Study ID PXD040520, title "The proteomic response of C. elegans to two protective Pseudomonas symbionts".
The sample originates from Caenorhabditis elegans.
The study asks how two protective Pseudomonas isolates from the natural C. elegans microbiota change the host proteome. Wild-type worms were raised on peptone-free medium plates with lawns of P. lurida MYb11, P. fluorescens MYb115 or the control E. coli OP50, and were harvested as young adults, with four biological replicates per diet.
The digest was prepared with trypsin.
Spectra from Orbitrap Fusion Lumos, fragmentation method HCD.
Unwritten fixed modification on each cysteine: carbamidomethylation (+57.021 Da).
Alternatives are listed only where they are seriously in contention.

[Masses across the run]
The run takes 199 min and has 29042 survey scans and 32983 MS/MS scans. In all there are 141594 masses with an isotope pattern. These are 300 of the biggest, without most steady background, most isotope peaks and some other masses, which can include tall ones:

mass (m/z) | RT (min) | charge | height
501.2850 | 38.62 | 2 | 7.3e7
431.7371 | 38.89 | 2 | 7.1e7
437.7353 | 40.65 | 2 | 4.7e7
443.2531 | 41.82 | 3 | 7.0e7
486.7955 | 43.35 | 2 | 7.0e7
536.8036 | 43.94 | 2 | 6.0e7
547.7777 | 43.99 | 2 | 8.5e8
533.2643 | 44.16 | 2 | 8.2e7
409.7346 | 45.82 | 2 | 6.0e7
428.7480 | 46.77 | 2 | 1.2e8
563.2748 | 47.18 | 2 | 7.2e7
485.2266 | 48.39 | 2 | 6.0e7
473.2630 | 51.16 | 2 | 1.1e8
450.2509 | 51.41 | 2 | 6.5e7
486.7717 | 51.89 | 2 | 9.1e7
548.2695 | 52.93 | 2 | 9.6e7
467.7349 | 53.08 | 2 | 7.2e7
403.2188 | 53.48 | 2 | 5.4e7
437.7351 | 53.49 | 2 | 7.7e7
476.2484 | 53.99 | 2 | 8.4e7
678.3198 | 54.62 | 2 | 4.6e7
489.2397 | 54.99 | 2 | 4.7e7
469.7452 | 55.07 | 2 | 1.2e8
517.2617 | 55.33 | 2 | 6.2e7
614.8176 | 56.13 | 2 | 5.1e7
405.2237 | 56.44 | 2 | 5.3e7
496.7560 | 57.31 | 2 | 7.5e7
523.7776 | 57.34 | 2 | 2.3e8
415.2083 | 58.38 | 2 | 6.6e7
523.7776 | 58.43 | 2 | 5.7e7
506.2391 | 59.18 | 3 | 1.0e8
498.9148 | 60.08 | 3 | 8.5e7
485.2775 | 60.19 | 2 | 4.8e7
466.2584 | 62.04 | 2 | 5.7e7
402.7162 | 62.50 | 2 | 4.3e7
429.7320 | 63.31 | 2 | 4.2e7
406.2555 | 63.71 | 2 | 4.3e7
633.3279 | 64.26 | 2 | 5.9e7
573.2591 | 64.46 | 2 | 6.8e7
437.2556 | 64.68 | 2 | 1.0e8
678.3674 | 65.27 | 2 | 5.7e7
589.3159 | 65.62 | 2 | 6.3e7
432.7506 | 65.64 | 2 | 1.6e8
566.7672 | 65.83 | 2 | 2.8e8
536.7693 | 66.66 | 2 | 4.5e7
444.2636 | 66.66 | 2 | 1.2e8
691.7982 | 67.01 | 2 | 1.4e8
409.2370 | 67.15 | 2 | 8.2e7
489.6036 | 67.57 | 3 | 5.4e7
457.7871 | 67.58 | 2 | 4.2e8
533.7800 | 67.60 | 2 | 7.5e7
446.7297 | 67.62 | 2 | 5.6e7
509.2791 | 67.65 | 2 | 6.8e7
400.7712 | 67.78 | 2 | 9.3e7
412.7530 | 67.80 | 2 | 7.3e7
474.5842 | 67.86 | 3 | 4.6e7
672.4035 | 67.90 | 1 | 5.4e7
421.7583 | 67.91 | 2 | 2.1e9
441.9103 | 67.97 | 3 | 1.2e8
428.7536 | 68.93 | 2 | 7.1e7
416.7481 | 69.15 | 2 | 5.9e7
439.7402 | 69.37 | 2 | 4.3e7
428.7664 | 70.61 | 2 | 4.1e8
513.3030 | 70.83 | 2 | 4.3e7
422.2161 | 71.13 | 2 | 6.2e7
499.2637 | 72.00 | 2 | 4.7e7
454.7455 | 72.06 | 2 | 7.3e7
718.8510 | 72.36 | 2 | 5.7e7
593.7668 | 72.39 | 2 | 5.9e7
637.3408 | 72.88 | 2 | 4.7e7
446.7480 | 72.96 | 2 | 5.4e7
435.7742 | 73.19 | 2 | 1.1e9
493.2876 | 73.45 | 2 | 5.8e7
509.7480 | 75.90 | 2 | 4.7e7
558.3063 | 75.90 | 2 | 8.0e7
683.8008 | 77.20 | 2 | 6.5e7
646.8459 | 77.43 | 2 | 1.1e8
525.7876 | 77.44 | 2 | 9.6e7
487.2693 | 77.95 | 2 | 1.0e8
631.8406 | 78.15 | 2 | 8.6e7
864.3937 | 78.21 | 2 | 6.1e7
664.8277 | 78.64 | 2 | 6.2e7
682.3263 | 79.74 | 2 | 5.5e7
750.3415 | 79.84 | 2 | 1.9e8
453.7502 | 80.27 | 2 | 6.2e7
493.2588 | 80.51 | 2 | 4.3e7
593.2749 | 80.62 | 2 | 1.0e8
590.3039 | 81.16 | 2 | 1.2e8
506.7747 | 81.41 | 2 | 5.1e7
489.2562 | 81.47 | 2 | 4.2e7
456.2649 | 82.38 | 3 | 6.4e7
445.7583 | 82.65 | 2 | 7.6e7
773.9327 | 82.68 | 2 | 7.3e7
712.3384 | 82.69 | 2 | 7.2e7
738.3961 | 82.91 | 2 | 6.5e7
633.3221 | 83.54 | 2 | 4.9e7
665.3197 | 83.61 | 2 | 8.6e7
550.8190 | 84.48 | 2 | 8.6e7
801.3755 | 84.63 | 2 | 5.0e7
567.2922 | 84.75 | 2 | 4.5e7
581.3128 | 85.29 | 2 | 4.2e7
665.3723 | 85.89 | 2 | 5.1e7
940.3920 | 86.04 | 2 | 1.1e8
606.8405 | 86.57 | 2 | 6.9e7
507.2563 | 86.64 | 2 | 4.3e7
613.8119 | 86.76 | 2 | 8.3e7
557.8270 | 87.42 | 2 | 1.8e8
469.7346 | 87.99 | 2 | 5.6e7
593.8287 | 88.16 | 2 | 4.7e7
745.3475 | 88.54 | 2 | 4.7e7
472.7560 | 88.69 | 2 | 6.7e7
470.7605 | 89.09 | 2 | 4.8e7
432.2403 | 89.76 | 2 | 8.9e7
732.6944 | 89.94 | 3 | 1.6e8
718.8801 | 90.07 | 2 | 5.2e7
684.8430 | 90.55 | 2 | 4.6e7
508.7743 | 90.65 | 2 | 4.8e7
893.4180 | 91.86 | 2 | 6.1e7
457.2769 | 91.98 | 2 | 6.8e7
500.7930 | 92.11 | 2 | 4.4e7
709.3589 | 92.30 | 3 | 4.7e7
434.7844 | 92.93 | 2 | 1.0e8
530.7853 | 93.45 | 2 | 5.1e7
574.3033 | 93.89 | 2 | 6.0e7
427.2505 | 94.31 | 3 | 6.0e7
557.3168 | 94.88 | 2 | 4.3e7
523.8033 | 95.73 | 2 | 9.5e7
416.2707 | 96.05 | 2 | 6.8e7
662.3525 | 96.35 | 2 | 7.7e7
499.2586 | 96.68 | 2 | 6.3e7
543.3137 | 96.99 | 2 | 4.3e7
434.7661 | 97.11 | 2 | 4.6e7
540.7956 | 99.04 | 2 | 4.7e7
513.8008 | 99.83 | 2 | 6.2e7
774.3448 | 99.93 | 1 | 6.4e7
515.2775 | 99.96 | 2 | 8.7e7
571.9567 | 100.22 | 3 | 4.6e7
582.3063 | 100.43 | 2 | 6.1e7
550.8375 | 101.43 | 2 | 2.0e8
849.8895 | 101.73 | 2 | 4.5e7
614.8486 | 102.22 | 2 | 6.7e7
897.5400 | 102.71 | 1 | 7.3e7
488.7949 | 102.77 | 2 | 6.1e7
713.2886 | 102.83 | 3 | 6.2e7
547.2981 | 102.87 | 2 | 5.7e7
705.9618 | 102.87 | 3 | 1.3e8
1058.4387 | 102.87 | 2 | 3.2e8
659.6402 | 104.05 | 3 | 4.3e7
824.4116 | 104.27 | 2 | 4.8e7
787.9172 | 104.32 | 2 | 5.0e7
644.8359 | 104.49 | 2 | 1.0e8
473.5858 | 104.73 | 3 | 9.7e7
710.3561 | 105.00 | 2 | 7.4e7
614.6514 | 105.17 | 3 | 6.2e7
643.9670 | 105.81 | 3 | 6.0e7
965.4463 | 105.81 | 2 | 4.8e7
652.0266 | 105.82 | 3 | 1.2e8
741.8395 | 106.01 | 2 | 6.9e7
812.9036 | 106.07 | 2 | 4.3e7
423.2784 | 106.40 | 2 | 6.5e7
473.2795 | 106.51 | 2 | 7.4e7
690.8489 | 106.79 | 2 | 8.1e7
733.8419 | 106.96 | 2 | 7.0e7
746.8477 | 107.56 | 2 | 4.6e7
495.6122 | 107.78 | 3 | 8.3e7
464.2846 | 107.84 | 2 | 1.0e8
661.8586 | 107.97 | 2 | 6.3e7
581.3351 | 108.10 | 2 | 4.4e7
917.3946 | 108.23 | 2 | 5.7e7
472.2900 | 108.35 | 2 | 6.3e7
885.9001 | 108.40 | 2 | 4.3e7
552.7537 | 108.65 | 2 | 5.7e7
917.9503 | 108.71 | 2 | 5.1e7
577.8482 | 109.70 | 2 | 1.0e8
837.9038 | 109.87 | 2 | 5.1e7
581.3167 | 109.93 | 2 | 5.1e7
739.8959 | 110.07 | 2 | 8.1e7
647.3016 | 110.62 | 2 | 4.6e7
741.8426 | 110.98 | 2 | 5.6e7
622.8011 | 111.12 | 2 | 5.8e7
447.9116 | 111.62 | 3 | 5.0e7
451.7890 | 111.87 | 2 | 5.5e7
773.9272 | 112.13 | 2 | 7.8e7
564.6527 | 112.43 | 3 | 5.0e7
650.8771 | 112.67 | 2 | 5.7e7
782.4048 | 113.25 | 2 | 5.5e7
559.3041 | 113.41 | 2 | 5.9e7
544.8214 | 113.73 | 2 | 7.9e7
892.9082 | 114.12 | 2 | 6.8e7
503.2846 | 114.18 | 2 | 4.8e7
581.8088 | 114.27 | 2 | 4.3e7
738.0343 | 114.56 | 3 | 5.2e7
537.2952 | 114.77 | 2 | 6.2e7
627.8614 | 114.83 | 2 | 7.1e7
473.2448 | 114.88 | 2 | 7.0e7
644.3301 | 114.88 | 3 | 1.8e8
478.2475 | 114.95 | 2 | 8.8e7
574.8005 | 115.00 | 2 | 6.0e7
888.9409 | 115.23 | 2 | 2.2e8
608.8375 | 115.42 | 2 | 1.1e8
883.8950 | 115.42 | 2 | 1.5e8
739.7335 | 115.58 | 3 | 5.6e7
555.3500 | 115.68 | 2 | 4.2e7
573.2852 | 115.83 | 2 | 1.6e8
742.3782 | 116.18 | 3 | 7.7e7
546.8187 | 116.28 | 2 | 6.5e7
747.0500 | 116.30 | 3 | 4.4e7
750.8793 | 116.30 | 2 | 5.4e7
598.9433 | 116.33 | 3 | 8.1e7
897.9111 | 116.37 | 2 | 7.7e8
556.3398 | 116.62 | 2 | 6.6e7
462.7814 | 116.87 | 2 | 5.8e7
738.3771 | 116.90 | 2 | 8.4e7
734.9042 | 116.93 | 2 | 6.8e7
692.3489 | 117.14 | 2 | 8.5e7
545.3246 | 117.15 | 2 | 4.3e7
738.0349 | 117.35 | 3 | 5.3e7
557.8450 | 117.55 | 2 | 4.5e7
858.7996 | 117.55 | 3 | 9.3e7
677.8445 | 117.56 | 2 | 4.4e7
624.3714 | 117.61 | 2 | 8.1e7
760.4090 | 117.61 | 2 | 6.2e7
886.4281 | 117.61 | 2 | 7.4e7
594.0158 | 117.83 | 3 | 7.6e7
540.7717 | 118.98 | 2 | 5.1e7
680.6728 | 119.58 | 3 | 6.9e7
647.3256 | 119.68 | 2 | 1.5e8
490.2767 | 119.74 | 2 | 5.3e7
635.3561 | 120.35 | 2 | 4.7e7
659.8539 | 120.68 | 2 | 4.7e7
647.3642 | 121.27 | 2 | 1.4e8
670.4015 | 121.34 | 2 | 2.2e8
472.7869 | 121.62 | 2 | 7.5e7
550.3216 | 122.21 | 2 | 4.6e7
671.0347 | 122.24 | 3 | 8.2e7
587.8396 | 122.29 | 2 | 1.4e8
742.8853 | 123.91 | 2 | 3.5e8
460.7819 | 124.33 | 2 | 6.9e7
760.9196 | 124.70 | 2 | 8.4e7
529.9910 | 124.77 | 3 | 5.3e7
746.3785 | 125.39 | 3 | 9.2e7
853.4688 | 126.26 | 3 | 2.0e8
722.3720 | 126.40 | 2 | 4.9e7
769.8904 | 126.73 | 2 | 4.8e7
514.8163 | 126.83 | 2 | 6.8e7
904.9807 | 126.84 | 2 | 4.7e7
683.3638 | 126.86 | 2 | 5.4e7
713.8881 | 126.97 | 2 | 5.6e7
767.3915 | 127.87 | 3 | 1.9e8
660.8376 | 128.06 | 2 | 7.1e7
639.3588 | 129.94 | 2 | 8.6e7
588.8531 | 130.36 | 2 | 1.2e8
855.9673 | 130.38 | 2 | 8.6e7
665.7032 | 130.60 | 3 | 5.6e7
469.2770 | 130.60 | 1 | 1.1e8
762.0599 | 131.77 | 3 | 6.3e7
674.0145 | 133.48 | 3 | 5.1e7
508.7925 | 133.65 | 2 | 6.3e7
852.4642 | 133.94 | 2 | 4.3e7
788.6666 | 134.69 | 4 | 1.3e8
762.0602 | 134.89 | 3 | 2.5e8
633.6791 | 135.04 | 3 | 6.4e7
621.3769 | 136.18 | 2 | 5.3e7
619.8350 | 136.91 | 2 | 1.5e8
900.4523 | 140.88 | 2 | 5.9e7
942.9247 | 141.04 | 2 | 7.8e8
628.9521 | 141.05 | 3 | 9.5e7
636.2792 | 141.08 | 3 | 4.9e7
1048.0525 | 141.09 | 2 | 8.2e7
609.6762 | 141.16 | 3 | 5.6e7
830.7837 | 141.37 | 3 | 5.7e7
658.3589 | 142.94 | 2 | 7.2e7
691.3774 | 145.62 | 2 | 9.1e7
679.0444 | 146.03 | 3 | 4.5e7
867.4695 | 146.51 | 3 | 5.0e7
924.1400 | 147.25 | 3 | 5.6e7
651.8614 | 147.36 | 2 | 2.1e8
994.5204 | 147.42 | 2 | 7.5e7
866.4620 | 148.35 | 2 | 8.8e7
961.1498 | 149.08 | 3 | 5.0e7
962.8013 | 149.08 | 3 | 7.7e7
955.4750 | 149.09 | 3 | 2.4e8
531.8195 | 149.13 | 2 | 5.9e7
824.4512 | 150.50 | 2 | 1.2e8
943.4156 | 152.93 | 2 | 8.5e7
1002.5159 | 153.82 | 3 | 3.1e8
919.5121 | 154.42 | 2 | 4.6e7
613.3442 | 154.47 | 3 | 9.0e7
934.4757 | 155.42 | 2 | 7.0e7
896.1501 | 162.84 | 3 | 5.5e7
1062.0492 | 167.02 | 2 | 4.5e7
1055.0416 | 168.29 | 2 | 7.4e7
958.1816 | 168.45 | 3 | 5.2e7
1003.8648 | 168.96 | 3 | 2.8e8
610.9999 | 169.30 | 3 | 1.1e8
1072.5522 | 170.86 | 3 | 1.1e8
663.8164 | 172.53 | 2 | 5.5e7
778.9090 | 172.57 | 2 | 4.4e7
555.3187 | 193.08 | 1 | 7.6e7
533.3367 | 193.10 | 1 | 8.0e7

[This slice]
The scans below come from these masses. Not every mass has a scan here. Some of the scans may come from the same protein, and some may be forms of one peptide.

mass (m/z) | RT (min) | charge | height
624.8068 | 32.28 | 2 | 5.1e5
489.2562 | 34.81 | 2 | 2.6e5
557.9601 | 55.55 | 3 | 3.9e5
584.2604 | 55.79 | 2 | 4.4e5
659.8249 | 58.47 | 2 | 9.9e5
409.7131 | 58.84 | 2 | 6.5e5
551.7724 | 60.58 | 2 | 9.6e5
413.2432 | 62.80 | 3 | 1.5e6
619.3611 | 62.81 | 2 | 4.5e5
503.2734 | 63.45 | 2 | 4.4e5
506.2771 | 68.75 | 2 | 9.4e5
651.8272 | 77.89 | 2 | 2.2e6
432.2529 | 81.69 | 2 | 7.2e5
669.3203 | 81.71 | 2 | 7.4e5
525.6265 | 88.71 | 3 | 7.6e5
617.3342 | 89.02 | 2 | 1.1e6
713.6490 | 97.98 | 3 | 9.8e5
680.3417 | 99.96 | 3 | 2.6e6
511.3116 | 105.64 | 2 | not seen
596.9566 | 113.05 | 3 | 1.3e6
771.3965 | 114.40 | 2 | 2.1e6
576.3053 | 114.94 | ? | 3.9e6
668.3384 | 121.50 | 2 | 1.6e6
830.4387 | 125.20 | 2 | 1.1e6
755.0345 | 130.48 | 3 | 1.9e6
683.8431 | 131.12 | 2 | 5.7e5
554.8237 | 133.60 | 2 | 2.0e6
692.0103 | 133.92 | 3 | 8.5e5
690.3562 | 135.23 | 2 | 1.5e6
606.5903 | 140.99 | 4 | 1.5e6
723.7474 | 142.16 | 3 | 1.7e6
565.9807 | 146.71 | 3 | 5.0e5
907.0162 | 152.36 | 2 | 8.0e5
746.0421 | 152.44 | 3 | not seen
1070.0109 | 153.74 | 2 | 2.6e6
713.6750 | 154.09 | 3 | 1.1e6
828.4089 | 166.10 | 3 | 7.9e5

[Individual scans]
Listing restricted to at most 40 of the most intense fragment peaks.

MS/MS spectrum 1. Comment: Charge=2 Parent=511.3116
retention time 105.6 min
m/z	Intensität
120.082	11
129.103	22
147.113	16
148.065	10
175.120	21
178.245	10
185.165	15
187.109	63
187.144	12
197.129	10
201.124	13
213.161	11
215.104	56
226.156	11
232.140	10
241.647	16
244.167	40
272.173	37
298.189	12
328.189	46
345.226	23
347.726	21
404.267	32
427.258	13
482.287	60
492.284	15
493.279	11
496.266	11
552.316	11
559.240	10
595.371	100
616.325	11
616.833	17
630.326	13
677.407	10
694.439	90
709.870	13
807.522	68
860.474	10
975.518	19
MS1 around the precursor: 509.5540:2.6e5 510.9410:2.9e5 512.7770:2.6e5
Fragment annotation: y1 at 175.120, int. VI-CO at 185.165, a2 at 187.109, int. VI at 213.161, b2 at 215.104, y2 at 232.140, y4^2+ at 241.647, y5^2+ at 298.189, b3 at 328.189, y3 at 345.226, y6^2+ at 347.726, y7^2+ at 404.267, b4 at 427.258, y4 at 482.287, y5 at 595.371, b6 at 677.407, y6 at 694.439, y7 at 807.522
Interpretation: DVIVLHLGR
Conf.: 99%
From: Vacuolar protein sorting-associated protein 13 (vps-13a, Q94010)

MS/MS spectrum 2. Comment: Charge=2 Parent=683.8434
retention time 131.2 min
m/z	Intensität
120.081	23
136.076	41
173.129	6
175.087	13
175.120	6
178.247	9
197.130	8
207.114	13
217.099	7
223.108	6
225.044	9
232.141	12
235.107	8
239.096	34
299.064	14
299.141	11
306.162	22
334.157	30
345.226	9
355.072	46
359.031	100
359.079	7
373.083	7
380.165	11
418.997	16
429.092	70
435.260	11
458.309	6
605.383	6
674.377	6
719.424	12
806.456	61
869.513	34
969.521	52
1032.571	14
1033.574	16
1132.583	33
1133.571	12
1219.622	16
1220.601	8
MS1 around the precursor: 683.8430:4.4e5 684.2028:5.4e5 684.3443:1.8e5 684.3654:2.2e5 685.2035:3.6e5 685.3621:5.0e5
Fragment annotation: imm F at 120.081, imm Y at 136.076, y1 at 175.120, a2 at 207.114, b2-H2O at 217.099, y2 at 232.141, b2 at 235.107, y3 at 345.226, b3-H2O at 380.165, y4 at 458.309, y5 at 605.383, y6 at 719.424, y7 at 806.456, y8 at 969.521, y9 at 1132.583, y10 at 1219.622
Interpretation: FSYYSNFLIGR
Conf.: 99%
From: Vacuolar protein sorting-associated protein 13 (vps-13a, Q94010)

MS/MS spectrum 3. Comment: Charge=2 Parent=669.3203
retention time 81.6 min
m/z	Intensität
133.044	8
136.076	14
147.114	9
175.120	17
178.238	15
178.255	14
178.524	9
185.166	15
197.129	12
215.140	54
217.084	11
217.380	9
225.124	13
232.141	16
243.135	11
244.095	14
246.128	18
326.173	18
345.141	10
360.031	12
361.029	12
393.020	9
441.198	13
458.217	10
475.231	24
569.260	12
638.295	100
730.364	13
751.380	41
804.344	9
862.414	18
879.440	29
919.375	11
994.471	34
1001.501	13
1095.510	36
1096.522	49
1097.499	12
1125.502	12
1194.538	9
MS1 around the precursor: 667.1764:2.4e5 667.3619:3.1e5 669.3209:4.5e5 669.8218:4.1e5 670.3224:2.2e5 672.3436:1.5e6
Fragment annotation: imm Y at 136.076, y1 at 175.120, a2 at 215.140, int. TD at 217.084, b2-H2O at 225.124, y2 at 232.141, b2 at 243.135, int. DQ at 244.095, b3-H2O at 326.173, int. TDQ at 345.141, b4-H2O at 441.198, y4 at 475.231, b5-H2O at 569.260, y5 at 638.295, y6 at 751.380, y7-NH3 at 862.414, y7 at 879.440, y8 at 994.471, y9 at 1095.510, y9 13C at 1096.522
Interpretation: ELTDQIYNEGR
Conf.: 99%
From: ATP-dependent RNA helicase glh-2 (glh-2, Q966L9)

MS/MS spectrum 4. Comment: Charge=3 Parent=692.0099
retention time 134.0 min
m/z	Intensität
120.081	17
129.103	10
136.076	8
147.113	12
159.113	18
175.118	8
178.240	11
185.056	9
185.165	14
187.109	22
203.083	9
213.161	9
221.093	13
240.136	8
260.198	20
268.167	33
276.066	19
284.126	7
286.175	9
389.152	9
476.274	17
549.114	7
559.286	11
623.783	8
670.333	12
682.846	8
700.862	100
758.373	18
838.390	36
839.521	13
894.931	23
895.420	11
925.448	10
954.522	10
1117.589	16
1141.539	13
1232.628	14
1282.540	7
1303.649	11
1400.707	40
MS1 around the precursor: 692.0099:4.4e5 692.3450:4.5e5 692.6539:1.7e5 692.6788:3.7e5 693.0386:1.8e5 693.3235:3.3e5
Fragment annotation: y1-H2O at 129.103, imm Y at 136.076, y1 at 147.113, a2 at 159.113, int. VI-CO at 185.165, b2 at 187.109, int. VI at 213.161, y2 at 260.198, b3-H2O at 268.167, int. CD at 276.066, int. DPA at 284.126, b3 at 286.175, int. ICD at 389.152, y4 at 476.274, b5 at 559.286, y12^2+ at 700.862, y13^2+ at 758.373, y14^2+ at 838.390, y15^2+ at 894.931, y8 at 954.522, y9 at 1117.589, y10 at 1232.628, y11 at 1303.649, y12 at 1400.707
Interpretation: VSVICDPADYDHIISELK
Conf.: 99%
From: Bifunctional purine biosynthesis protein ATIC (atic-1, Q95QQ4)

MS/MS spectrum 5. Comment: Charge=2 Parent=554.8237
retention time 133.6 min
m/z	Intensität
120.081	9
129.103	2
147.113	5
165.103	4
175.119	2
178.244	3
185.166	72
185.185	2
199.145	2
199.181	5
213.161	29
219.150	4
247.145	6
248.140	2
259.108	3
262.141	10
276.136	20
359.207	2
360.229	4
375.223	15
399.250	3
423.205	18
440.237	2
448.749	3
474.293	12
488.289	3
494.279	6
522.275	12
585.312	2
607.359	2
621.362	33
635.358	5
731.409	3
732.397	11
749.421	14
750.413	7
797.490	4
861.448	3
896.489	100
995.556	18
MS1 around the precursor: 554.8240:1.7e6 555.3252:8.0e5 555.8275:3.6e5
Fragment annotation: imm F at 120.081, y1-H2O at 129.103, y1 at 147.113, a2 at 185.166, b2 at 213.161, int. VF-CO at 219.150, int. VF at 247.145, int. FQ-CO at 248.140, y2 at 262.141, int. FQ at 276.136, b3 at 360.229, y3 at 375.223, int. FQF at 423.205, y7-NH3^2+ at 440.237, y7^2+ at 448.749, y4 at 474.293, b4 at 488.289, int. VFQF at 522.275, a5 at 607.359, y5 at 621.362, b5 at 635.358, y6-H2O at 731.409, y6-NH3 at 732.397, y6 at 749.421, y7 at 896.489, y8 at 995.556
Interpretation: IVFQFVLDK
Conf.: 99%
From: Vacuolar protein sorting-associated protein 13 (vps-13a, Q94010)

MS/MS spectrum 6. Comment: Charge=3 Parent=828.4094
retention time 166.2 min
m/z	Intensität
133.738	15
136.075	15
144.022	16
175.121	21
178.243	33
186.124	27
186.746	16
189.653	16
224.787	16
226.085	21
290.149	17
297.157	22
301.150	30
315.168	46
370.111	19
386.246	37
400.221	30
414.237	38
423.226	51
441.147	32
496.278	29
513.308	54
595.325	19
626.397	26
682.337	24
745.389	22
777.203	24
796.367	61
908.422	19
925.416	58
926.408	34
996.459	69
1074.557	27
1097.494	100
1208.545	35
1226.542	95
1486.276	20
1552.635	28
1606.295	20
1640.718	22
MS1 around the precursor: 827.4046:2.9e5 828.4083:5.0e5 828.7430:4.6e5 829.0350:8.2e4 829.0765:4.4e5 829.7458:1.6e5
Fragment annotation: int. AFA at 290.149, b3-H2O at 297.157, int. SNV at 301.150, b3 at 315.168, int. SNVV at 400.221, b4 at 414.237, y3 at 423.226, b5-NH3 at 496.278, b5 at 513.308, b6 at 626.397, y5 at 682.337, y6 at 796.367, y7 at 925.416, y8 at 996.459, y9 at 1097.494, y10-H2O at 1208.545, y10 at 1226.542
Interpretation: LSNVVIAFAENVETAENCVFEK
Conf.: 90%
From: Vacuolar protein sorting-associated protein 13 (vps-13a, Q94010)

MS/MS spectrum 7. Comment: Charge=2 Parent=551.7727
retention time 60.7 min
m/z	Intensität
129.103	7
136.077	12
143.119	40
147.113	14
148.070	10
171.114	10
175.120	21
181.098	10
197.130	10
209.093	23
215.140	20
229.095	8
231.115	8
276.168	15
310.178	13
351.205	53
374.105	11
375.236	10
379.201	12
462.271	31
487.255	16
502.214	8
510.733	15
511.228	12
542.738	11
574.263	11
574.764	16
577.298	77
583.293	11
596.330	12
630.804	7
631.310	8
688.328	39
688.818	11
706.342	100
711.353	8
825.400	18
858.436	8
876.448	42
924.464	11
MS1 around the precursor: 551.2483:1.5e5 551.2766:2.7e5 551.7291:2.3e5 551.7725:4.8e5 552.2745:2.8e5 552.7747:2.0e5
Fragment annotation: int. GL-CO at 143.119, int. GL at 171.114, y1 at 175.120, b2-H2O at 209.093, y2 at 276.168, y3 at 375.236, b4-H2O at 379.201, y4 at 462.271, y9^2+ at 487.255, y5 at 577.298, y6-H2O at 688.328, y6 at 706.342, y8-H2O at 858.436, y8 at 876.448
Interpretation: EPGLEDSVTR
Conf.: 99%
From: Complex I-B14.7 (nduf-11, Q17512)

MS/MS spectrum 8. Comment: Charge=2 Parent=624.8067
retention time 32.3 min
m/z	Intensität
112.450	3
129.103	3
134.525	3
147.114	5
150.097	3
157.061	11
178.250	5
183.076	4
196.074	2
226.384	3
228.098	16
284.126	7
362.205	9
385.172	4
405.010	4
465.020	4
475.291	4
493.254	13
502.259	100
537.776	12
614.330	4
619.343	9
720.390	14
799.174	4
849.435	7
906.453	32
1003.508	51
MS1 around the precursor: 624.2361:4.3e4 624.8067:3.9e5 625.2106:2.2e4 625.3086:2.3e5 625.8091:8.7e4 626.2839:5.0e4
Fragment annotation: y1-H2O at 129.103, y1 at 147.114, b2-H2O at 157.061, b3-H2O at 228.098, int. PGE at 284.126, y3 at 362.205, int. PGET at 385.172, y4 at 475.291, y10-H2O^2+ at 493.254, y10^2+ at 502.259, y11^2+ at 537.776, y6 at 619.343, y7 at 720.390, y8 at 849.435, y9 at 906.453, y10 at 1003.508
Interpretation: SSAPGETGSISQK
Conf.: 99%
From: Vacuolar protein sorting-associated protein 13 (vps-13a, Q94010)

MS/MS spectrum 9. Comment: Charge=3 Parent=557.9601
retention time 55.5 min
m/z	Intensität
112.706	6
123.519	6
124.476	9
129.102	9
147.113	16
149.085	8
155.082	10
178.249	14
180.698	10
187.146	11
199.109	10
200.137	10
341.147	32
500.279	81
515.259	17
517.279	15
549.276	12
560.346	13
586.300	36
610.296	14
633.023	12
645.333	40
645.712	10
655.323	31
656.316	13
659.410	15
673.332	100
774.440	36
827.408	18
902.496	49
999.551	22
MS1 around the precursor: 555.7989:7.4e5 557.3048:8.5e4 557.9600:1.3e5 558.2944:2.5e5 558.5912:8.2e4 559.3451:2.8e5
Fragment annotation: y1-H2O at 129.102, y1 at 147.113, int. PG at 155.082, int. PGAD at 341.147, y10^2+ at 500.279, b4 at 515.259, y5 at 560.346, b5 at 586.300, a6 at 645.333, b6-H2O at 655.323, b13^2+ at 656.316, y6 at 659.410, b6 at 673.332, y7 at 774.440, b8 at 827.408, y9 at 902.496, y10 at 999.551
Interpretation: RQTEASPGADVQATIK
Conf.: 99%
From: Vacuolar protein sorting-associated protein 13 (vps-13a, Q94010)

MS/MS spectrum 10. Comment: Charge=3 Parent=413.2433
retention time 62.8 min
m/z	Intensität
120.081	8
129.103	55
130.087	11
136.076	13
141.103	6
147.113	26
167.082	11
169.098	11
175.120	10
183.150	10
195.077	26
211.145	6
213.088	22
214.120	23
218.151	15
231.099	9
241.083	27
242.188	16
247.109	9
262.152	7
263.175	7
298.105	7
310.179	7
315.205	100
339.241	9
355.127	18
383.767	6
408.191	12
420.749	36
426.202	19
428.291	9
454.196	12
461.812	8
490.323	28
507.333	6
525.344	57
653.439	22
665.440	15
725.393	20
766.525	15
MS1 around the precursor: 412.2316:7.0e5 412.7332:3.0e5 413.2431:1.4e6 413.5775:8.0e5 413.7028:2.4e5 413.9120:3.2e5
Fragment annotation: y1-H2O at 129.103, y1-NH3 at 130.087, int. PA-CO at 141.103, y1 at 147.113, int. PA at 169.098, int. PL-CO at 183.150, int. PL at 211.145, int. GGV at 214.120, y2 at 218.151, a2 at 231.099, b2-H2O at 241.083, int. LK at 242.188, y5^2+ at 263.175, b3-H2O at 298.105, y3 at 315.205, int. LKP at 339.241, b4-H2O at 355.127, y7^2+ at 383.767, y4 at 428.291, b5-H2O at 454.196, y9^2+ at 461.812, y10^2+ at 490.323, y5 at 525.344, y6 at 653.439, y7 at 766.525
Interpretation: EEGGVLKPLPAK
Conf.: 99%
From: Alanine--tRNA ligase, cytoplasmic (aars-2, O01541)

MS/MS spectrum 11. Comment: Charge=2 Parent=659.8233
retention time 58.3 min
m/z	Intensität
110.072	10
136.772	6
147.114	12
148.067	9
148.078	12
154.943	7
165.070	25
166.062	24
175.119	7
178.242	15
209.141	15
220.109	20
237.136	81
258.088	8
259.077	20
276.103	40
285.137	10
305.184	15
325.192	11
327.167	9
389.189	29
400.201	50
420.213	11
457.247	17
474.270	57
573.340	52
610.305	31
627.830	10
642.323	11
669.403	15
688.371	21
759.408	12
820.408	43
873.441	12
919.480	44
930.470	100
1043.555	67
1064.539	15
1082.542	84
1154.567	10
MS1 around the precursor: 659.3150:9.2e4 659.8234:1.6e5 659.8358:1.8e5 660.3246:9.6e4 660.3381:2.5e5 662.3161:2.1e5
Fragment annotation: y1 at 175.119, b2-NH3 at 259.077, b2 at 276.103, b3 at 389.189, y4-NH3 at 457.247, y4 at 474.270, y5 at 573.340, prec-CH4SO^2+ at 627.830, y6 at 688.371, y7 at 759.408, y8 at 873.441, y9 at 930.470, y10 at 1043.555
Interpretation: M(ox)QLGNADVPTTR
Conf.: 99%
From: Complex I-B14.7 (nduf-11, Q17512)

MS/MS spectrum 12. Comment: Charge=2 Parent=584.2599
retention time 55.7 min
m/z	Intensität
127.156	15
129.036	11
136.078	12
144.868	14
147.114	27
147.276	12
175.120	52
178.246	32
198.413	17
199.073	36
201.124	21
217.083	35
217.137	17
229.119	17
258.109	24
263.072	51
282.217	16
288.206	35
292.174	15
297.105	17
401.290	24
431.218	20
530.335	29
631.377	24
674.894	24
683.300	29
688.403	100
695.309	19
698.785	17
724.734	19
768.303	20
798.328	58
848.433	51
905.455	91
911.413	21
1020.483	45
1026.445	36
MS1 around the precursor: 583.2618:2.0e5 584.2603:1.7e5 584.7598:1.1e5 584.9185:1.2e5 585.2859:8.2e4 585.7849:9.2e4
Fragment annotation: y1 at 175.120, b2-CH4SO at 199.073, b2 at 263.072, y2 at 288.206, y3 at 401.290, y4 at 530.335, y5 at 631.377, y6 at 688.403, y7 at 848.433, y8 at 905.455, y9 at 1020.483
Interpretation: M(ox)DGCGTEIIR
Conf.: 99%
From: Vacuolar protein sorting-associated protein 13 (vps-13a, Q94010)
Probably co-isolated: AADLDYDETR, charge 2, m/z 584.76; its peaks: b3 at 258.109, y5 at 683.300, y6 at 798.328, y7 at 911.413, y8 at 1026.445

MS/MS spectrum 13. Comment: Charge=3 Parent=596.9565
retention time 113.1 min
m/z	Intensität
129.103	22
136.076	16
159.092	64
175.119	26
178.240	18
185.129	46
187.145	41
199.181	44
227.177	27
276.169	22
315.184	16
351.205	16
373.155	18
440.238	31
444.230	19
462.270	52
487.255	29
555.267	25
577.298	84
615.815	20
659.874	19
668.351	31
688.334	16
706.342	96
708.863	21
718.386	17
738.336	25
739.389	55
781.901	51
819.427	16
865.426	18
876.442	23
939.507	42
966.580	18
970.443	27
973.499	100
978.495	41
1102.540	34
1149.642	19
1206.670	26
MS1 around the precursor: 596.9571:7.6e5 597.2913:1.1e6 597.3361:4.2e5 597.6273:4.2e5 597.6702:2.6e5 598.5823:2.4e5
Against scan 7, the neutral mass is about 686.32 Da heavier. Shared peaks include scan 7's y1, y2, y4, y5, y6, y8 and y9^2+.
Fragment annotation: imm W at 159.092, y1 at 175.119, y2 at 276.169, int. WK at 315.184, b3 at 373.155, int. WKE at 444.230, y4 at 462.270, y9^2+ at 487.255, y5 at 577.298, y11^2+ at 615.815, y6-H2O at 688.334, y6 at 706.342, y12^2+ at 708.863, y7 at 819.427, y8 at 876.442, b8 at 970.443, y9 at 973.499, y10 at 1102.540
Interpretation: ADWWKEPGLEDSVTR
Conf.: 99%
From: Complex I-B14.7 (nduf-11, Q17512)
Probably co-isolated: IAVATQGPISIAIDAGHR, charge 3, m/z 597.34; its peaks: b2 at 185.129, y4 at 440.238, y5 at 555.267, y6 at 668.351, y7 at 739.389, y9 at 939.507, y11 at 1149.642, y12 at 1206.670

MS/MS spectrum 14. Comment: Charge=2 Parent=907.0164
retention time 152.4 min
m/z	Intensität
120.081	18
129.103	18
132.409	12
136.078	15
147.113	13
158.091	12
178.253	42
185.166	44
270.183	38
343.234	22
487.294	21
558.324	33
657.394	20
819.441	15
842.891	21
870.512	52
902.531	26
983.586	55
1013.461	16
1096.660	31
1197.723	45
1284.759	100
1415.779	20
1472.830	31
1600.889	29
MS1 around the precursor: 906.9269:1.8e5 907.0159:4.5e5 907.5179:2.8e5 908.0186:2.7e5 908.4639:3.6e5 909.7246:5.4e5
Fragment annotation: y1-H2O at 129.103, y1 at 147.113, a2 at 185.166, b3 at 270.183, y3 at 343.234, y5 at 487.294, y6 at 558.324, y7 at 657.394, y9 at 870.512, y10 at 983.586, y11 at 1096.660, y12 at 1197.723, y13 at 1284.759, y14 at 1415.779, y15 at 1472.830, y17 at 1600.889
Interpretation: VLGAGMSTLLNVVAGSPVK
Conf.: 99%
From: Vacuolar protein sorting-associated protein 13 (vps-13a, Q94010)

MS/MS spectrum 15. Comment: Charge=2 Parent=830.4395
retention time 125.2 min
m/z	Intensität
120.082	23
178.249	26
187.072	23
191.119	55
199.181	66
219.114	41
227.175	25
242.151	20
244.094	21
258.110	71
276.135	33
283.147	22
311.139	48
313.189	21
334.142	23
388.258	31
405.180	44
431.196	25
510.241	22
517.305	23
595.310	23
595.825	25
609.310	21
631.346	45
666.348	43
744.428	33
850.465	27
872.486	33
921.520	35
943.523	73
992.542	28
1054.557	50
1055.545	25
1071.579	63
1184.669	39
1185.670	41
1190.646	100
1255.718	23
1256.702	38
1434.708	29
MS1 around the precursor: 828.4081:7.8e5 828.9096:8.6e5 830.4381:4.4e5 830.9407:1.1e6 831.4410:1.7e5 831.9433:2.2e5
Fragment annotation: imm F at 120.082, int. GE at 187.072, a2 at 191.119, b2 at 219.114, int. LQ at 242.151, int. NE at 244.094, int. GEA at 258.110, b3 at 276.135, int. ALQ at 313.189, int. FGE at 334.142, y3 at 388.258, b4 at 405.180, y4 at 517.305, y5 at 631.346, y6 at 744.428, y7 at 872.486, y8 at 943.523, y9-NH3 at 1054.557, y9 at 1071.579, y10 at 1184.669, y10 13C at 1185.670, y11 at 1255.718
Interpretation: AFGEALQAQLNELQK
Conf.: 99%
From: Vacuolar protein sorting-associated protein 13 (vps-13a, Q94010)

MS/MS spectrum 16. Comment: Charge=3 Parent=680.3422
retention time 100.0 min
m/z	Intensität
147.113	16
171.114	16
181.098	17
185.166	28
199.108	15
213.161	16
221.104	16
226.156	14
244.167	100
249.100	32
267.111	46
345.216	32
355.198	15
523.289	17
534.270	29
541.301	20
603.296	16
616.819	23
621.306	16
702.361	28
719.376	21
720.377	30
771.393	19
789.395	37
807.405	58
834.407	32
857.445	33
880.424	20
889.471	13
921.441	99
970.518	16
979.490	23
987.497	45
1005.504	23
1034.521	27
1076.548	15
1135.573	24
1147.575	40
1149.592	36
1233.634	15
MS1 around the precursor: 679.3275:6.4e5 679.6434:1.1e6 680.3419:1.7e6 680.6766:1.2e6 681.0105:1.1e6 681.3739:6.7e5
Fragment annotation: y1 at 147.113, int. GL at 171.114, int. PT-H2O at 181.098, int. PT at 199.108, y2-H2O at 226.156, y2 at 244.167, b2-H2O at 249.100, b2 at 267.111, y3 at 345.216, int. PGLS at 355.198, b5 at 534.270, int. PGLSVS at 541.301, b6-H2O at 603.296, y11^2+ at 616.819, b6 at 621.306, b7-H2O at 702.361, y6 at 719.376, b7 at 720.377, b8-H2O at 789.395, b8 at 807.405, y7 at 834.407, y8-CH4SO at 857.445, y8 at 921.441, b10-H2O at 987.497, b10 at 1005.504, y9 at 1034.521, y10 at 1135.573
Interpretation: EHPGLSVSPTLSDNM(ox)LTPK
Conf.: 99%
From: Complex I-B14.7 (nduf-11, Q17512)

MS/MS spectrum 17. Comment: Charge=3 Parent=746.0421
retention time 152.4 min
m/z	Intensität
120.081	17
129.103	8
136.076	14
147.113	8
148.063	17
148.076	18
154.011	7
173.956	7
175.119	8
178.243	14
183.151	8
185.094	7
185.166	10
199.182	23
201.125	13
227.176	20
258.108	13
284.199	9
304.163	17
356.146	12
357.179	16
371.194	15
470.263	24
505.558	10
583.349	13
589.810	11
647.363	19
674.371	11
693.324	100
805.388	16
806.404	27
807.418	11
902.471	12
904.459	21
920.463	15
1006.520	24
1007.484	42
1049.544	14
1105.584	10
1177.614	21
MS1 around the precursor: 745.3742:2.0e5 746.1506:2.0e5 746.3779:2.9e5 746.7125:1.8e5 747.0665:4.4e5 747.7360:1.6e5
Fragment annotation: imm F at 120.081, imm Y at 136.076, y1 at 175.119, a2 at 199.182, b2 at 227.176, int. DAA at 258.108, int. AVL at 284.199, y2 at 304.163, int. DAAV at 357.179, int. IDAA at 371.194, b6 at 583.349, y5 at 693.324, y6 at 806.404, y7 at 920.463, y8 at 1007.484
Interpretation: IIDAAVLFGDDVSNLPYEER
Conf.: 90%
From: Cap-specific mRNA (nucleoside-2'-O-)-methyltransferase 1 (cmtr-1, Q9NAA5)

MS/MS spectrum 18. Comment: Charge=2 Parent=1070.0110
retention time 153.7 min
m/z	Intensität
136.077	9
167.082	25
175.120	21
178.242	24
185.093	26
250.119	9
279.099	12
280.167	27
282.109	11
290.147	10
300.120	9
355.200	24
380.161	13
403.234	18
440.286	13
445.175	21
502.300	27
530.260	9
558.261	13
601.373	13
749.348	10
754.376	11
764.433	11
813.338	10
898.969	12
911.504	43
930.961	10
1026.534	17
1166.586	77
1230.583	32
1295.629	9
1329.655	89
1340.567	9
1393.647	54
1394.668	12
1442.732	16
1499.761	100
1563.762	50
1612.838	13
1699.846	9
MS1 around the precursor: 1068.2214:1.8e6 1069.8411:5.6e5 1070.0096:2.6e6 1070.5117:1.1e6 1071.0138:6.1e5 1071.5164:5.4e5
Fragment annotation: imm Y at 136.077, y1 at 175.120, b2 at 279.099, int. DPS-H2O at 282.109, y2 at 290.147, int. DPS at 300.120, int. PSIG at 355.200, y3 at 403.234, b4-H2O at 445.175, y4 at 502.300, b5-H2O at 558.261, y5 at 601.373, y6 at 764.433, y16-CH4SO^2+ at 898.969, y7 at 911.504, y16^2+ at 930.961, y8 at 1026.534, y10-CH4SO at 1166.586, y10 at 1230.583, y11-CH4SO at 1329.655, y11 at 1393.647, y12-CH4SO at 1442.732, y13-CH4SO at 1499.761, y13 at 1563.762, y14-CH4SO at 1612.838
Interpretation: YDPSIGIYGM(ox)DFYVVLDR
Conf.: 99%
From: Large ribosomal subunit protein uL5B (rpl-11.2, Q19162)

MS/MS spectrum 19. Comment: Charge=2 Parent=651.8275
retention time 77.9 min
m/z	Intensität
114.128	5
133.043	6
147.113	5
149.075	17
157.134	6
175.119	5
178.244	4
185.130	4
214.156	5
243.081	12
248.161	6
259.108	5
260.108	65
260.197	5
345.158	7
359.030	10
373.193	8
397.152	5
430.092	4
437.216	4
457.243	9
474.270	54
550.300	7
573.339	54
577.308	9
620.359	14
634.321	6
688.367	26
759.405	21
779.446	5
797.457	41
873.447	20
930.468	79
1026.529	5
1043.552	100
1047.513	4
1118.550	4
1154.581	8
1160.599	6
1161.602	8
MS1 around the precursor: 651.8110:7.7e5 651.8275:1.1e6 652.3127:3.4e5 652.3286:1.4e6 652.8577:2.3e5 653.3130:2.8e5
Relative to scan 11, the neutral mass is about 15.99 Da lighter. The peaks in common include scan 11's y1, y4, y5, y6, y7, y8, y9 and y10. Shifted by that mass: scan 11's b2 to 260.108, b3 to 373.193.
Fragment annotation: y1 at 175.119, b2-NH3 at 243.081, b2 at 260.108, b3 at 373.193, y4-NH3 at 457.243, y4 at 474.270, y5 at 573.339, y11-H2O^2+ at 577.308, y6 at 688.367, y7 at 759.405, y8 at 873.447, y9 at 930.468, y10-NH3 at 1026.529, y10 at 1043.552, y11-NH3 at 1154.581
Interpretation: MQLGNADVPTTR
Conf.: 99%
From: Complex I-B14.7 (nduf-11, Q17512)

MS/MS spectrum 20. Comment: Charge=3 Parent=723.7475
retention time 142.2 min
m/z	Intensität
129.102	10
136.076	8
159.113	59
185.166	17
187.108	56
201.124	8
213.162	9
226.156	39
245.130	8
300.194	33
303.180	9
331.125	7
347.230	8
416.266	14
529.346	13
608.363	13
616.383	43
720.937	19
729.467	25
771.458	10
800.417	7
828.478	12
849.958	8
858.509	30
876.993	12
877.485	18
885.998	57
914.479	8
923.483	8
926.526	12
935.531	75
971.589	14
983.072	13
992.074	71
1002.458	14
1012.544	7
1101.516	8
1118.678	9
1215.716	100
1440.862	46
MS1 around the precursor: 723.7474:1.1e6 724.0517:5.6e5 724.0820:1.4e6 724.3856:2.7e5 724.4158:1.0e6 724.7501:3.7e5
Fragment annotation: a2 at 159.113, int. VI-CO at 185.166, b2 at 187.108, int. LS at 201.124, int. VI at 213.162, int. PK at 226.156, int. PF at 245.130, b3 at 300.194, y2 at 303.180, int. DNT at 331.125, y3 at 416.266, y4 at 529.346, y10^2+ at 608.363, y5 at 616.383, y12^2+ at 720.937, y6 at 729.467, y13^2+ at 771.458, y14^2+ at 828.478, y7 at 858.509, y15-H2O^2+ at 876.993, b16^2+ at 877.485, y15^2+ at 885.998, y16-H2O^2+ at 926.526, y16^2+ at 935.531, y8 at 971.589, y17-H2O^2+ at 983.072, y17^2+ at 992.074, y9 at 1118.678, y10 at 1215.716, y12 at 1440.862
Interpretation: SVIVDNTPKPFIELSLLQR
Conf.: 99%
From: Vacuolar protein sorting-associated protein 13 (vps-13a, Q94010)

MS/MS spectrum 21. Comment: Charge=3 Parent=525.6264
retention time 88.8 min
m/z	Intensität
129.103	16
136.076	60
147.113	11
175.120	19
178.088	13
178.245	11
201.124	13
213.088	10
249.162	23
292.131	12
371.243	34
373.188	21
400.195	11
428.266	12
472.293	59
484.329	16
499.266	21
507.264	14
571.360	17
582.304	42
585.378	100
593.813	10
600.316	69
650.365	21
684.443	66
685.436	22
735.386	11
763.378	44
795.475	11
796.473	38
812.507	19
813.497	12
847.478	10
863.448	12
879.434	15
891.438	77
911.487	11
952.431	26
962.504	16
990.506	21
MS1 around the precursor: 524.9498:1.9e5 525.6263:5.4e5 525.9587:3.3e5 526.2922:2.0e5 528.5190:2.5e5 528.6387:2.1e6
Fragment annotation: imm Y at 136.076, y1 at 175.120, int. VT at 201.124, int. YQ at 292.131, y3 at 371.243, b6-H2O^2+ at 373.188, b3 at 400.195, y4 at 472.293, b4 at 499.266, b5-H2O at 582.304, y5 at 585.378, b10-H2O^2+ at 593.813, b5 at 600.316, y6 at 684.443, a6 at 735.386, b6 at 763.378, y7-NH3 at 795.475, y7 at 812.507, a7 at 863.448, b7 at 891.438, b8 at 990.506
Interpretation: RNEVTYQVLTPVR
Conf.: 99%
From: Vacuolar protein sorting-associated protein 13 (vps-13a, Q94010)

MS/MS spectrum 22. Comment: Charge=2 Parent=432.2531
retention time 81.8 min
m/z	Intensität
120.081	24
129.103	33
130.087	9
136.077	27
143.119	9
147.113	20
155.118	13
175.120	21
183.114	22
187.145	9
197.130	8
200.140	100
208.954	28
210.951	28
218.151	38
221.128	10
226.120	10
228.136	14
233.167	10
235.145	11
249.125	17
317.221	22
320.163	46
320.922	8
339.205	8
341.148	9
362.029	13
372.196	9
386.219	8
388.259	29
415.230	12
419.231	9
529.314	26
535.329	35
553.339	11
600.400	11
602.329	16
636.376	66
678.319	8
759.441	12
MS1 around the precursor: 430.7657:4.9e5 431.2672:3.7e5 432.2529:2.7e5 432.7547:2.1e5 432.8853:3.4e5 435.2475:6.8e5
Fragment annotation: imm F at 120.081, y1-H2O at 129.103, y1-NH3 at 130.087, y1 at 147.113, a2 at 200.140, y2 at 218.151, int. TF-CO at 221.128, b2 at 228.136, int. TF at 249.125, y3 at 317.221, int. TFA at 320.163, y4 at 388.259, int. TFAV at 419.231, y5 at 535.329, y6 at 636.376
Interpretation: NLTFAVAK
Conf.: 99%
From: Vacuolar protein sorting-associated protein 13 (vps-13a, Q94010)

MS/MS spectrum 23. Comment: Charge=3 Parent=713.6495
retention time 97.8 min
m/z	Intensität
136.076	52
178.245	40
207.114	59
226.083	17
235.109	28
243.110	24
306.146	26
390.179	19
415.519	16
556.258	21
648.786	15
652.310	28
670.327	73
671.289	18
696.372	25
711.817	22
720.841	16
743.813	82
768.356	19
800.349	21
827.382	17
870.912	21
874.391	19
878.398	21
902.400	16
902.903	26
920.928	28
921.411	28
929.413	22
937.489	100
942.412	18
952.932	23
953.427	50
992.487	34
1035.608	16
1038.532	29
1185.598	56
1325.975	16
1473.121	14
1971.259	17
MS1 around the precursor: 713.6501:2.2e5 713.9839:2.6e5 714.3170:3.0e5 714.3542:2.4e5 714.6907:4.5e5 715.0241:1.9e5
Fragment annotation: imm Y at 136.076, a2 at 207.114, b2 at 235.109, int. TGF at 306.146, y4 at 556.258, y11-H2O^2+ at 648.786, y5 at 671.289, y13-CH4SO^2+ at 711.817, y13^2+ at 743.813, y14-CH4SO^2+ at 768.356, y14^2+ at 800.349, y7 at 827.382, y16^2+ at 902.400, y16^2+ 13C at 902.903, y17-CH4SO^2+ at 920.928, y8 at 942.412, y17^2+ at 952.932, y17^2+ 13C at 953.427
Interpretation: AYTGFIGDEDKDGVDM(ox)AYR
Conf.: 90%
From: Alanine--tRNA ligase, cytoplasmic (aars-2, O01541)

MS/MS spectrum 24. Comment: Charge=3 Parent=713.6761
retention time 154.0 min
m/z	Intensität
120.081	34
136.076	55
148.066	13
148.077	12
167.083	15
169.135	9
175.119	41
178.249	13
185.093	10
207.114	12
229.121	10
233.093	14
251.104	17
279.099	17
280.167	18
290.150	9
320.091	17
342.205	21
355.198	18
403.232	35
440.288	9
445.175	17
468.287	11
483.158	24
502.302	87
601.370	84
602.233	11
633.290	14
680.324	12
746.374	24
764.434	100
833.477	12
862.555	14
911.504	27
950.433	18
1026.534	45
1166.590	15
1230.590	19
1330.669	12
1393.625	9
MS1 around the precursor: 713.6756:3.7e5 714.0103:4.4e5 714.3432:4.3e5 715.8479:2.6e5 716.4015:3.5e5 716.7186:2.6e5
Same neutral mass as scan 18, at another charge and at about the same time. Shared peaks include that scan's y2, y3, y4, y5, y6, y7, y8 and y10.
Fragment annotation: imm F at 120.081, imm Y at 136.076, int. PS-H2O at 167.083, y1 at 175.119, int. PS at 185.093, int. LD at 229.121, a2 at 251.104, b2 at 279.099, y2 at 290.150, int. GM(ox)D at 320.091, int. PSIG at 355.198, y3 at 403.232, b4-H2O at 445.175, int. PSIGI at 468.287, int. YGM(ox)D at 483.158, y4 at 502.302, y5 at 601.370, b6 at 633.290, b7 at 746.374, y6 at 764.434, y7 at 911.504, y8 at 1026.534, y10-CH4SO at 1166.590, y10 at 1230.590
Interpretation: YDPSIGIYGM(ox)DFYVVLDR
Conf.: 99%
From: Large ribosomal subunit protein uL5B (rpl-11.2, Q19162)

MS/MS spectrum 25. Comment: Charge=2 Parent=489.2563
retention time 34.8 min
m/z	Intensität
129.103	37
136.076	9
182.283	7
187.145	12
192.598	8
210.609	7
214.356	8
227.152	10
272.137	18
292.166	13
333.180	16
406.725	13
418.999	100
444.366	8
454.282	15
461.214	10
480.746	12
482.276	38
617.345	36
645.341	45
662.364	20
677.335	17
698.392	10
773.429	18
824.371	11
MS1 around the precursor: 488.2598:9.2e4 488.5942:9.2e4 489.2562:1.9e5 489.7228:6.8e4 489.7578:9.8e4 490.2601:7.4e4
Fragment annotation: imm Y at 136.076, b2 at 272.137, y3 at 333.180, b7-H2O^2+ at 406.725, a4 at 454.282, prec-NH3^2+ at 480.746, b4 at 482.276, a5 at 617.345, b5 at 645.341, b6 at 773.429
Interpretation: RDPIYKGE
Conf.: 99%
From: Enoyl-CoA hydratase, mitochondrial (ech-5, O45106)

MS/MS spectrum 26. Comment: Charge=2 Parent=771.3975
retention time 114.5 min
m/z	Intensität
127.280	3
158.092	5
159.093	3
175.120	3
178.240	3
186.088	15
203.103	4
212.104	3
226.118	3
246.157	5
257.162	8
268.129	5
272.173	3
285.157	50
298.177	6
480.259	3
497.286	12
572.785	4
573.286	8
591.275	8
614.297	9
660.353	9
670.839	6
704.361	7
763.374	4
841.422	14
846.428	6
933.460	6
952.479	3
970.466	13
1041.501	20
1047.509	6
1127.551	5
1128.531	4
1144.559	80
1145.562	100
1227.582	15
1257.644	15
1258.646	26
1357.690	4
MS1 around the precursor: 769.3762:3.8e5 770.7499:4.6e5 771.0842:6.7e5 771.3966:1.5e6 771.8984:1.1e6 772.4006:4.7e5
Fragment annotation: a2 at 158.092, imm W at 159.093, y1 at 175.120, b2 at 186.088, int. PN at 212.104, int. PAG at 226.118, a3 at 257.162, b3-NH3 at 268.129, y2 at 272.173, b3 at 285.157, y5-NH3 at 480.259, y5 at 497.286, y10^2+ at 572.785, y6 at 660.353, y7 at 846.428, y8 at 933.460, y9 at 1047.509, y10 at 1144.559, y10 13C at 1145.562, y11 at 1257.644
Interpretation: NAVLPNSWYPAGPR
Conf.: 99%
From: Complex I-B14.7 (nduf-11, Q17512)

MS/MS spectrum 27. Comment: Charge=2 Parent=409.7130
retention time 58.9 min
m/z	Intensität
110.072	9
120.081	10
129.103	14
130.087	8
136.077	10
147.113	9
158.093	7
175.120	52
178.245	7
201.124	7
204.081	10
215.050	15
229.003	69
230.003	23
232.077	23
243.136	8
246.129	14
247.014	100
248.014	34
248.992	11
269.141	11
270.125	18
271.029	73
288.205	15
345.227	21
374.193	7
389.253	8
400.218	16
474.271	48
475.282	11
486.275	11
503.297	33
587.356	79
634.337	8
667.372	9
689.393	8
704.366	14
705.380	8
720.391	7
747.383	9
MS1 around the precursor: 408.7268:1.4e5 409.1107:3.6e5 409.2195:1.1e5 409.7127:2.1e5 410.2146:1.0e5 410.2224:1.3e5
Fragment annotation: y1-NH3 at 158.093, y1 at 175.120, a2 at 204.081, b2 at 232.077, y3 at 345.227, y6^2+ at 374.193, y4 at 474.271, y5 at 587.356, y6 at 747.383
Interpretation: ACLELGR
Conf.: 95%
From: CPG4 domain-containing protein (CELE_E01G4.6, G5EDV0)

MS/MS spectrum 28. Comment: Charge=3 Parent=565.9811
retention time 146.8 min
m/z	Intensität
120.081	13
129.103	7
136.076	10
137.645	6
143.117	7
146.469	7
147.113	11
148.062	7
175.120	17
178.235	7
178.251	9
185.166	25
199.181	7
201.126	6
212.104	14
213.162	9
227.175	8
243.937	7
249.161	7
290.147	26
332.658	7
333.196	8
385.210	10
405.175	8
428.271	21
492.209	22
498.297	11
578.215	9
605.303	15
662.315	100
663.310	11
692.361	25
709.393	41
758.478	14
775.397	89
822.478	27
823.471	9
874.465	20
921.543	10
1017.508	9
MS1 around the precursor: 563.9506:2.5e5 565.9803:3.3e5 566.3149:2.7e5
Fragment annotation: y1 at 175.120, a2 at 185.166, int. IS at 201.126, int. PN at 212.104, b2 at 213.162, y2 at 290.147, b4 at 385.210, y3 at 405.175, y4 at 492.209, b5 at 498.297, y6 at 662.315, b7-NH3 at 692.361, b7 at 709.393, y7 at 775.397, b8 at 822.478, y8 at 874.465, b9 at 921.543
Interpretation: VIGDLPNIVIGISDDR
Conf.: 99%
From: Vacuolar protein sorting-associated protein 13 (vps-13a, Q94010)

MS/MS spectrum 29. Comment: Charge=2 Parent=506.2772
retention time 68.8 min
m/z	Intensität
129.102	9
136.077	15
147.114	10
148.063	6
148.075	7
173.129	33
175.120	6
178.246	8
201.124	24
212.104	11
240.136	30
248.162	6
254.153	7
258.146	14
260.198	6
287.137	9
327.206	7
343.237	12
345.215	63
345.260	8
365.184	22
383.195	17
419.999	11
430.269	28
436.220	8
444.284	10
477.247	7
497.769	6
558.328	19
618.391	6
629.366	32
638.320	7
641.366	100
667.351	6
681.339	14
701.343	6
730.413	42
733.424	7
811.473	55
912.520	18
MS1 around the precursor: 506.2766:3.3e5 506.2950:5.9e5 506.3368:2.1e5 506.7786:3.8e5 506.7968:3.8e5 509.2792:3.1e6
Fragment annotation: y1-H2O at 129.102, y1 at 147.114, int. VT-CO at 173.129, int. VT at 201.124, y2 at 248.162, a3 at 254.153, int. TAN at 287.137, y3-H2O at 327.206, y3 at 345.215, b4-H2O at 365.184, b4 at 383.195, b5-H2O at 436.220, y4 at 444.284, prec-NH3^2+ at 497.769, y5 at 558.328, y6 at 629.366, b7 at 667.351, y7 at 730.413, y8-H2O at 811.473
Interpretation: (pyro)-QAVTANVPTK
Conf.: 99%
From: Vacuolar protein sorting-associated protein 13 (vps-13a, Q94010)

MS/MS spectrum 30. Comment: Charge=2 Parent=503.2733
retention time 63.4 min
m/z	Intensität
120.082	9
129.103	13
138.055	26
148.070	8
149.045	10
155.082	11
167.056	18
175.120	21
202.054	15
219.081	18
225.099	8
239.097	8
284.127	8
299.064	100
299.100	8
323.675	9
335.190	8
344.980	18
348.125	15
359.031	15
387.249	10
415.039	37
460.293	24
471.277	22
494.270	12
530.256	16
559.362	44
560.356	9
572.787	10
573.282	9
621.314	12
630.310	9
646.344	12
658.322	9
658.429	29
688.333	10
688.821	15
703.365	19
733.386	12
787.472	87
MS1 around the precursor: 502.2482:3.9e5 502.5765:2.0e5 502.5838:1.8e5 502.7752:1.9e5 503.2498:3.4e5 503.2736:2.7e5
Fragment annotation: b2-CH4SO at 155.082, y1 at 175.120, b2 at 219.081, b3-CH4SO at 284.127, b3 at 348.125, y4 at 460.293, prec-CH4SO^2+ at 471.277, prec-H2O^2+ at 494.270, y5 at 559.362, y6 at 658.429, y7 at 787.472
Interpretation: AM(ox)EVVATLR
Conf.: 99%
From: Vacuolar protein sorting-associated protein 13 (vps-13a, Q94010)

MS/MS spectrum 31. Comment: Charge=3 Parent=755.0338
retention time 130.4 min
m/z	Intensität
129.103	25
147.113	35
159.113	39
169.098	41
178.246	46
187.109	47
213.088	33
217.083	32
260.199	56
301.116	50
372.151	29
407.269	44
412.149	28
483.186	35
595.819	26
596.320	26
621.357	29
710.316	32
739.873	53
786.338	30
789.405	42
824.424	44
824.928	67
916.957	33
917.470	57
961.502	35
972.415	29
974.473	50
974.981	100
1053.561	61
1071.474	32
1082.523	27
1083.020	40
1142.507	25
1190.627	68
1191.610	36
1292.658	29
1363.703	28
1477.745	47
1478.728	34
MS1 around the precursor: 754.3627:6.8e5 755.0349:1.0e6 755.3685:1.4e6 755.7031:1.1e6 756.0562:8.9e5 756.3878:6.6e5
Fragment annotation: y1-H2O at 129.103, y1 at 147.113, a2 at 159.113, b2-H2O at 169.098, b2 at 187.109, int. SE at 217.083, y2 at 260.199, int. N(deam)GQ at 301.116, int. N(deam)GQA at 372.151, y3 at 407.269, y10^2+ at 595.819, y10^2+ 13C at 596.320, y5 at 621.357, y15^2+ at 824.424, y15^2+ 13C at 824.928, y17^2+ at 916.957, b10 at 972.415, y18^2+ at 974.473, y18^2+ 13C at 974.981, y9 at 1053.561, y20^2+ at 1082.523, y20^2+ 13C at 1083.020, y10 at 1190.627, y13 at 1477.745
Interpretation: VSEN(deam)GQAVDATHGEFVDVFLK
Conf.: 55%
From: Vacuolar protein sorting-associated protein 13 (vps-13a, Q94010), if the peptide is right

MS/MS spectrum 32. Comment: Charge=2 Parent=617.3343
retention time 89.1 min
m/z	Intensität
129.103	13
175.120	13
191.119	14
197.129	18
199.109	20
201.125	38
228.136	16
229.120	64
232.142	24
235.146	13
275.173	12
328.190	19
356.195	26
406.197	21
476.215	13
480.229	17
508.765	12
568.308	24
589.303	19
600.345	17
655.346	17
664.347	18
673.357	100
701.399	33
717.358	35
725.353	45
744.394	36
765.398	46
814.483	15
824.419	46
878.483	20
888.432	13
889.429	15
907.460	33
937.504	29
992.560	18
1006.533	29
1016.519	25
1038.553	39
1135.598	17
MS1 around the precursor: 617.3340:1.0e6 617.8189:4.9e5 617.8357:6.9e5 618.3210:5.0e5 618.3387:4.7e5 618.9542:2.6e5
Fragment annotation: y1 at 175.120, b2 at 228.136, b3 at 356.195, y4 at 480.229, y6 at 664.347, y7-CH4SO at 701.399, y7 at 765.398, y8-CH4SO at 814.483, y8 at 878.483, y9 at 1006.533
Interpretation: LNQLTALAM(ox)SR
Conf.: 99%
From: Vacuolar protein sorting-associated protein 13 (vps-13a, Q94010)
Probably co-isolated: VPTIVSAYEQK, charge 2, m/z 617.84; its peaks: b2 at 197.129, y2 at 275.173, y6 at 725.353, y7 at 824.419, y8 at 937.504, y9 at 1038.553

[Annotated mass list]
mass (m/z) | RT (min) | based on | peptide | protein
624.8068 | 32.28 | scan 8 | SSAPGETGSISQK | vps-13a
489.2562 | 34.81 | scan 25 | RDPIYKGE | ech-5
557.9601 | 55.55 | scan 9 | RQTEASPGADVQATIK | vps-13a
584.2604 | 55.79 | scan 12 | M(ox)DGCGTEIIR | vps-13a
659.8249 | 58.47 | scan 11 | M(ox)QLGNADVPTTR | nduf-11
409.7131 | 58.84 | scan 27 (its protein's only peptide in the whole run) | ACLELGR | CPG4 domain-containing protein (G5EDV0) (rests on one peptide)
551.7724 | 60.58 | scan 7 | EPGLEDSVTR | nduf-11
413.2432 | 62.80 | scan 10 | EEGGVLKPLPAK | aars-2
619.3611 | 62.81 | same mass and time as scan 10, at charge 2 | EEGGVLKPLPAK | aars-2
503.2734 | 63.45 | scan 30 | AM(ox)EVVATLR | vps-13a
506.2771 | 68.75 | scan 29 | (pyro)-QAVTANVPTK | vps-13a
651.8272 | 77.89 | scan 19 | MQLGNADVPTTR | nduf-11
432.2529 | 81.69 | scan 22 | NLTFAVAK | vps-13a
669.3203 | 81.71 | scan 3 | ELTDQIYNEGR | glh-2
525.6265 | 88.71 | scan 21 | RNEVTYQVLTPVR | vps-13a
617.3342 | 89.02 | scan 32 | LNQLTALAM(ox)SR | vps-13a
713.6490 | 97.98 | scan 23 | AYTGFIGDEDKDGVDM(ox)AYR | aars-2
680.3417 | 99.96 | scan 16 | EHPGLSVSPTLSDNM(ox)LTPK | nduf-11
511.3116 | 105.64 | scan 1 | DVIVLHLGR | vps-13a
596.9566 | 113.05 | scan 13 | ADWWKEPGLEDSVTR | nduf-11
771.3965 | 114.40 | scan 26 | NAVLPNSWYPAGPR | nduf-11
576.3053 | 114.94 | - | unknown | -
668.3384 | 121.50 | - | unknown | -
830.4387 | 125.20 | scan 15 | AFGEALQAQLNELQK | vps-13a
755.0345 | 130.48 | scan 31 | VSEN(deam)GQAVDATHGEFVDVFLK (uncertain) | vps-13a, if the peptide is right
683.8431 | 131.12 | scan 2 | FSYYSNFLIGR | vps-13a
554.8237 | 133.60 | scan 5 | IVFQFVLDK | vps-13a
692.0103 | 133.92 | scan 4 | VSVICDPADYDHIISELK | atic-1
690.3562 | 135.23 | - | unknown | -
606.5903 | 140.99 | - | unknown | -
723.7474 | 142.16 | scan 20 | SVIVDNTPKPFIELSLLQR | vps-13a
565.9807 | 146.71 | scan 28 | VIGDLPNIVIGISDDR | vps-13a
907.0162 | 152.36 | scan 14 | VLGAGMSTLLNVVAGSPVK | vps-13a
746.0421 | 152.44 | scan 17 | IIDAAVLFGDDVSNLPYEER | cmtr-1
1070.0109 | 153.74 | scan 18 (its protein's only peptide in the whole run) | YDPSIGIYGM(ox)DFYVVLDR | rpl-11.2 (rests on one peptide)
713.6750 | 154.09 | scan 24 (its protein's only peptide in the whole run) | YDPSIGIYGM(ox)DFYVVLDR | rpl-11.2 (rests on one peptide)
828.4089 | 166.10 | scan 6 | LSNVVIAFAENVETAENCVFEK | vps-13a

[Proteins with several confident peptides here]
- Scans 1, 2, 5, 6, 8, 9, 12, 14, 15, 20, 21, 22, 28, 29, 30 and 32: 16 peptides of Vacuolar protein sorting-associated protein 13 (vps-13a, Q94010). These scans cover residues 374-389, 537-546, 603-613, 701-722, 753-768, 969-983, 1081-1089, 1225-1233, 1294-1301, 1389-1397, 1523-1532, 1627-1639, 1684-1696, 2155-2173, 2529-2539 and 2711-2729 of its 3212 residues. Scan 31 may belong here too.
- Scans 7, 11, 13, 16, 19 and 26: 5 peptides of Complex I-B14.7 (nduf-11, Q17512). These scans cover residues 32-46, 125-143, 149-162 and 315-326 of its 327 residues.
- Scans 10 and 23: 2 peptides of Alanine--tRNA ligase, cytoplasmic (aars-2, O01541). These scans cover residues 225-236 and 278-296 of its 968 residues.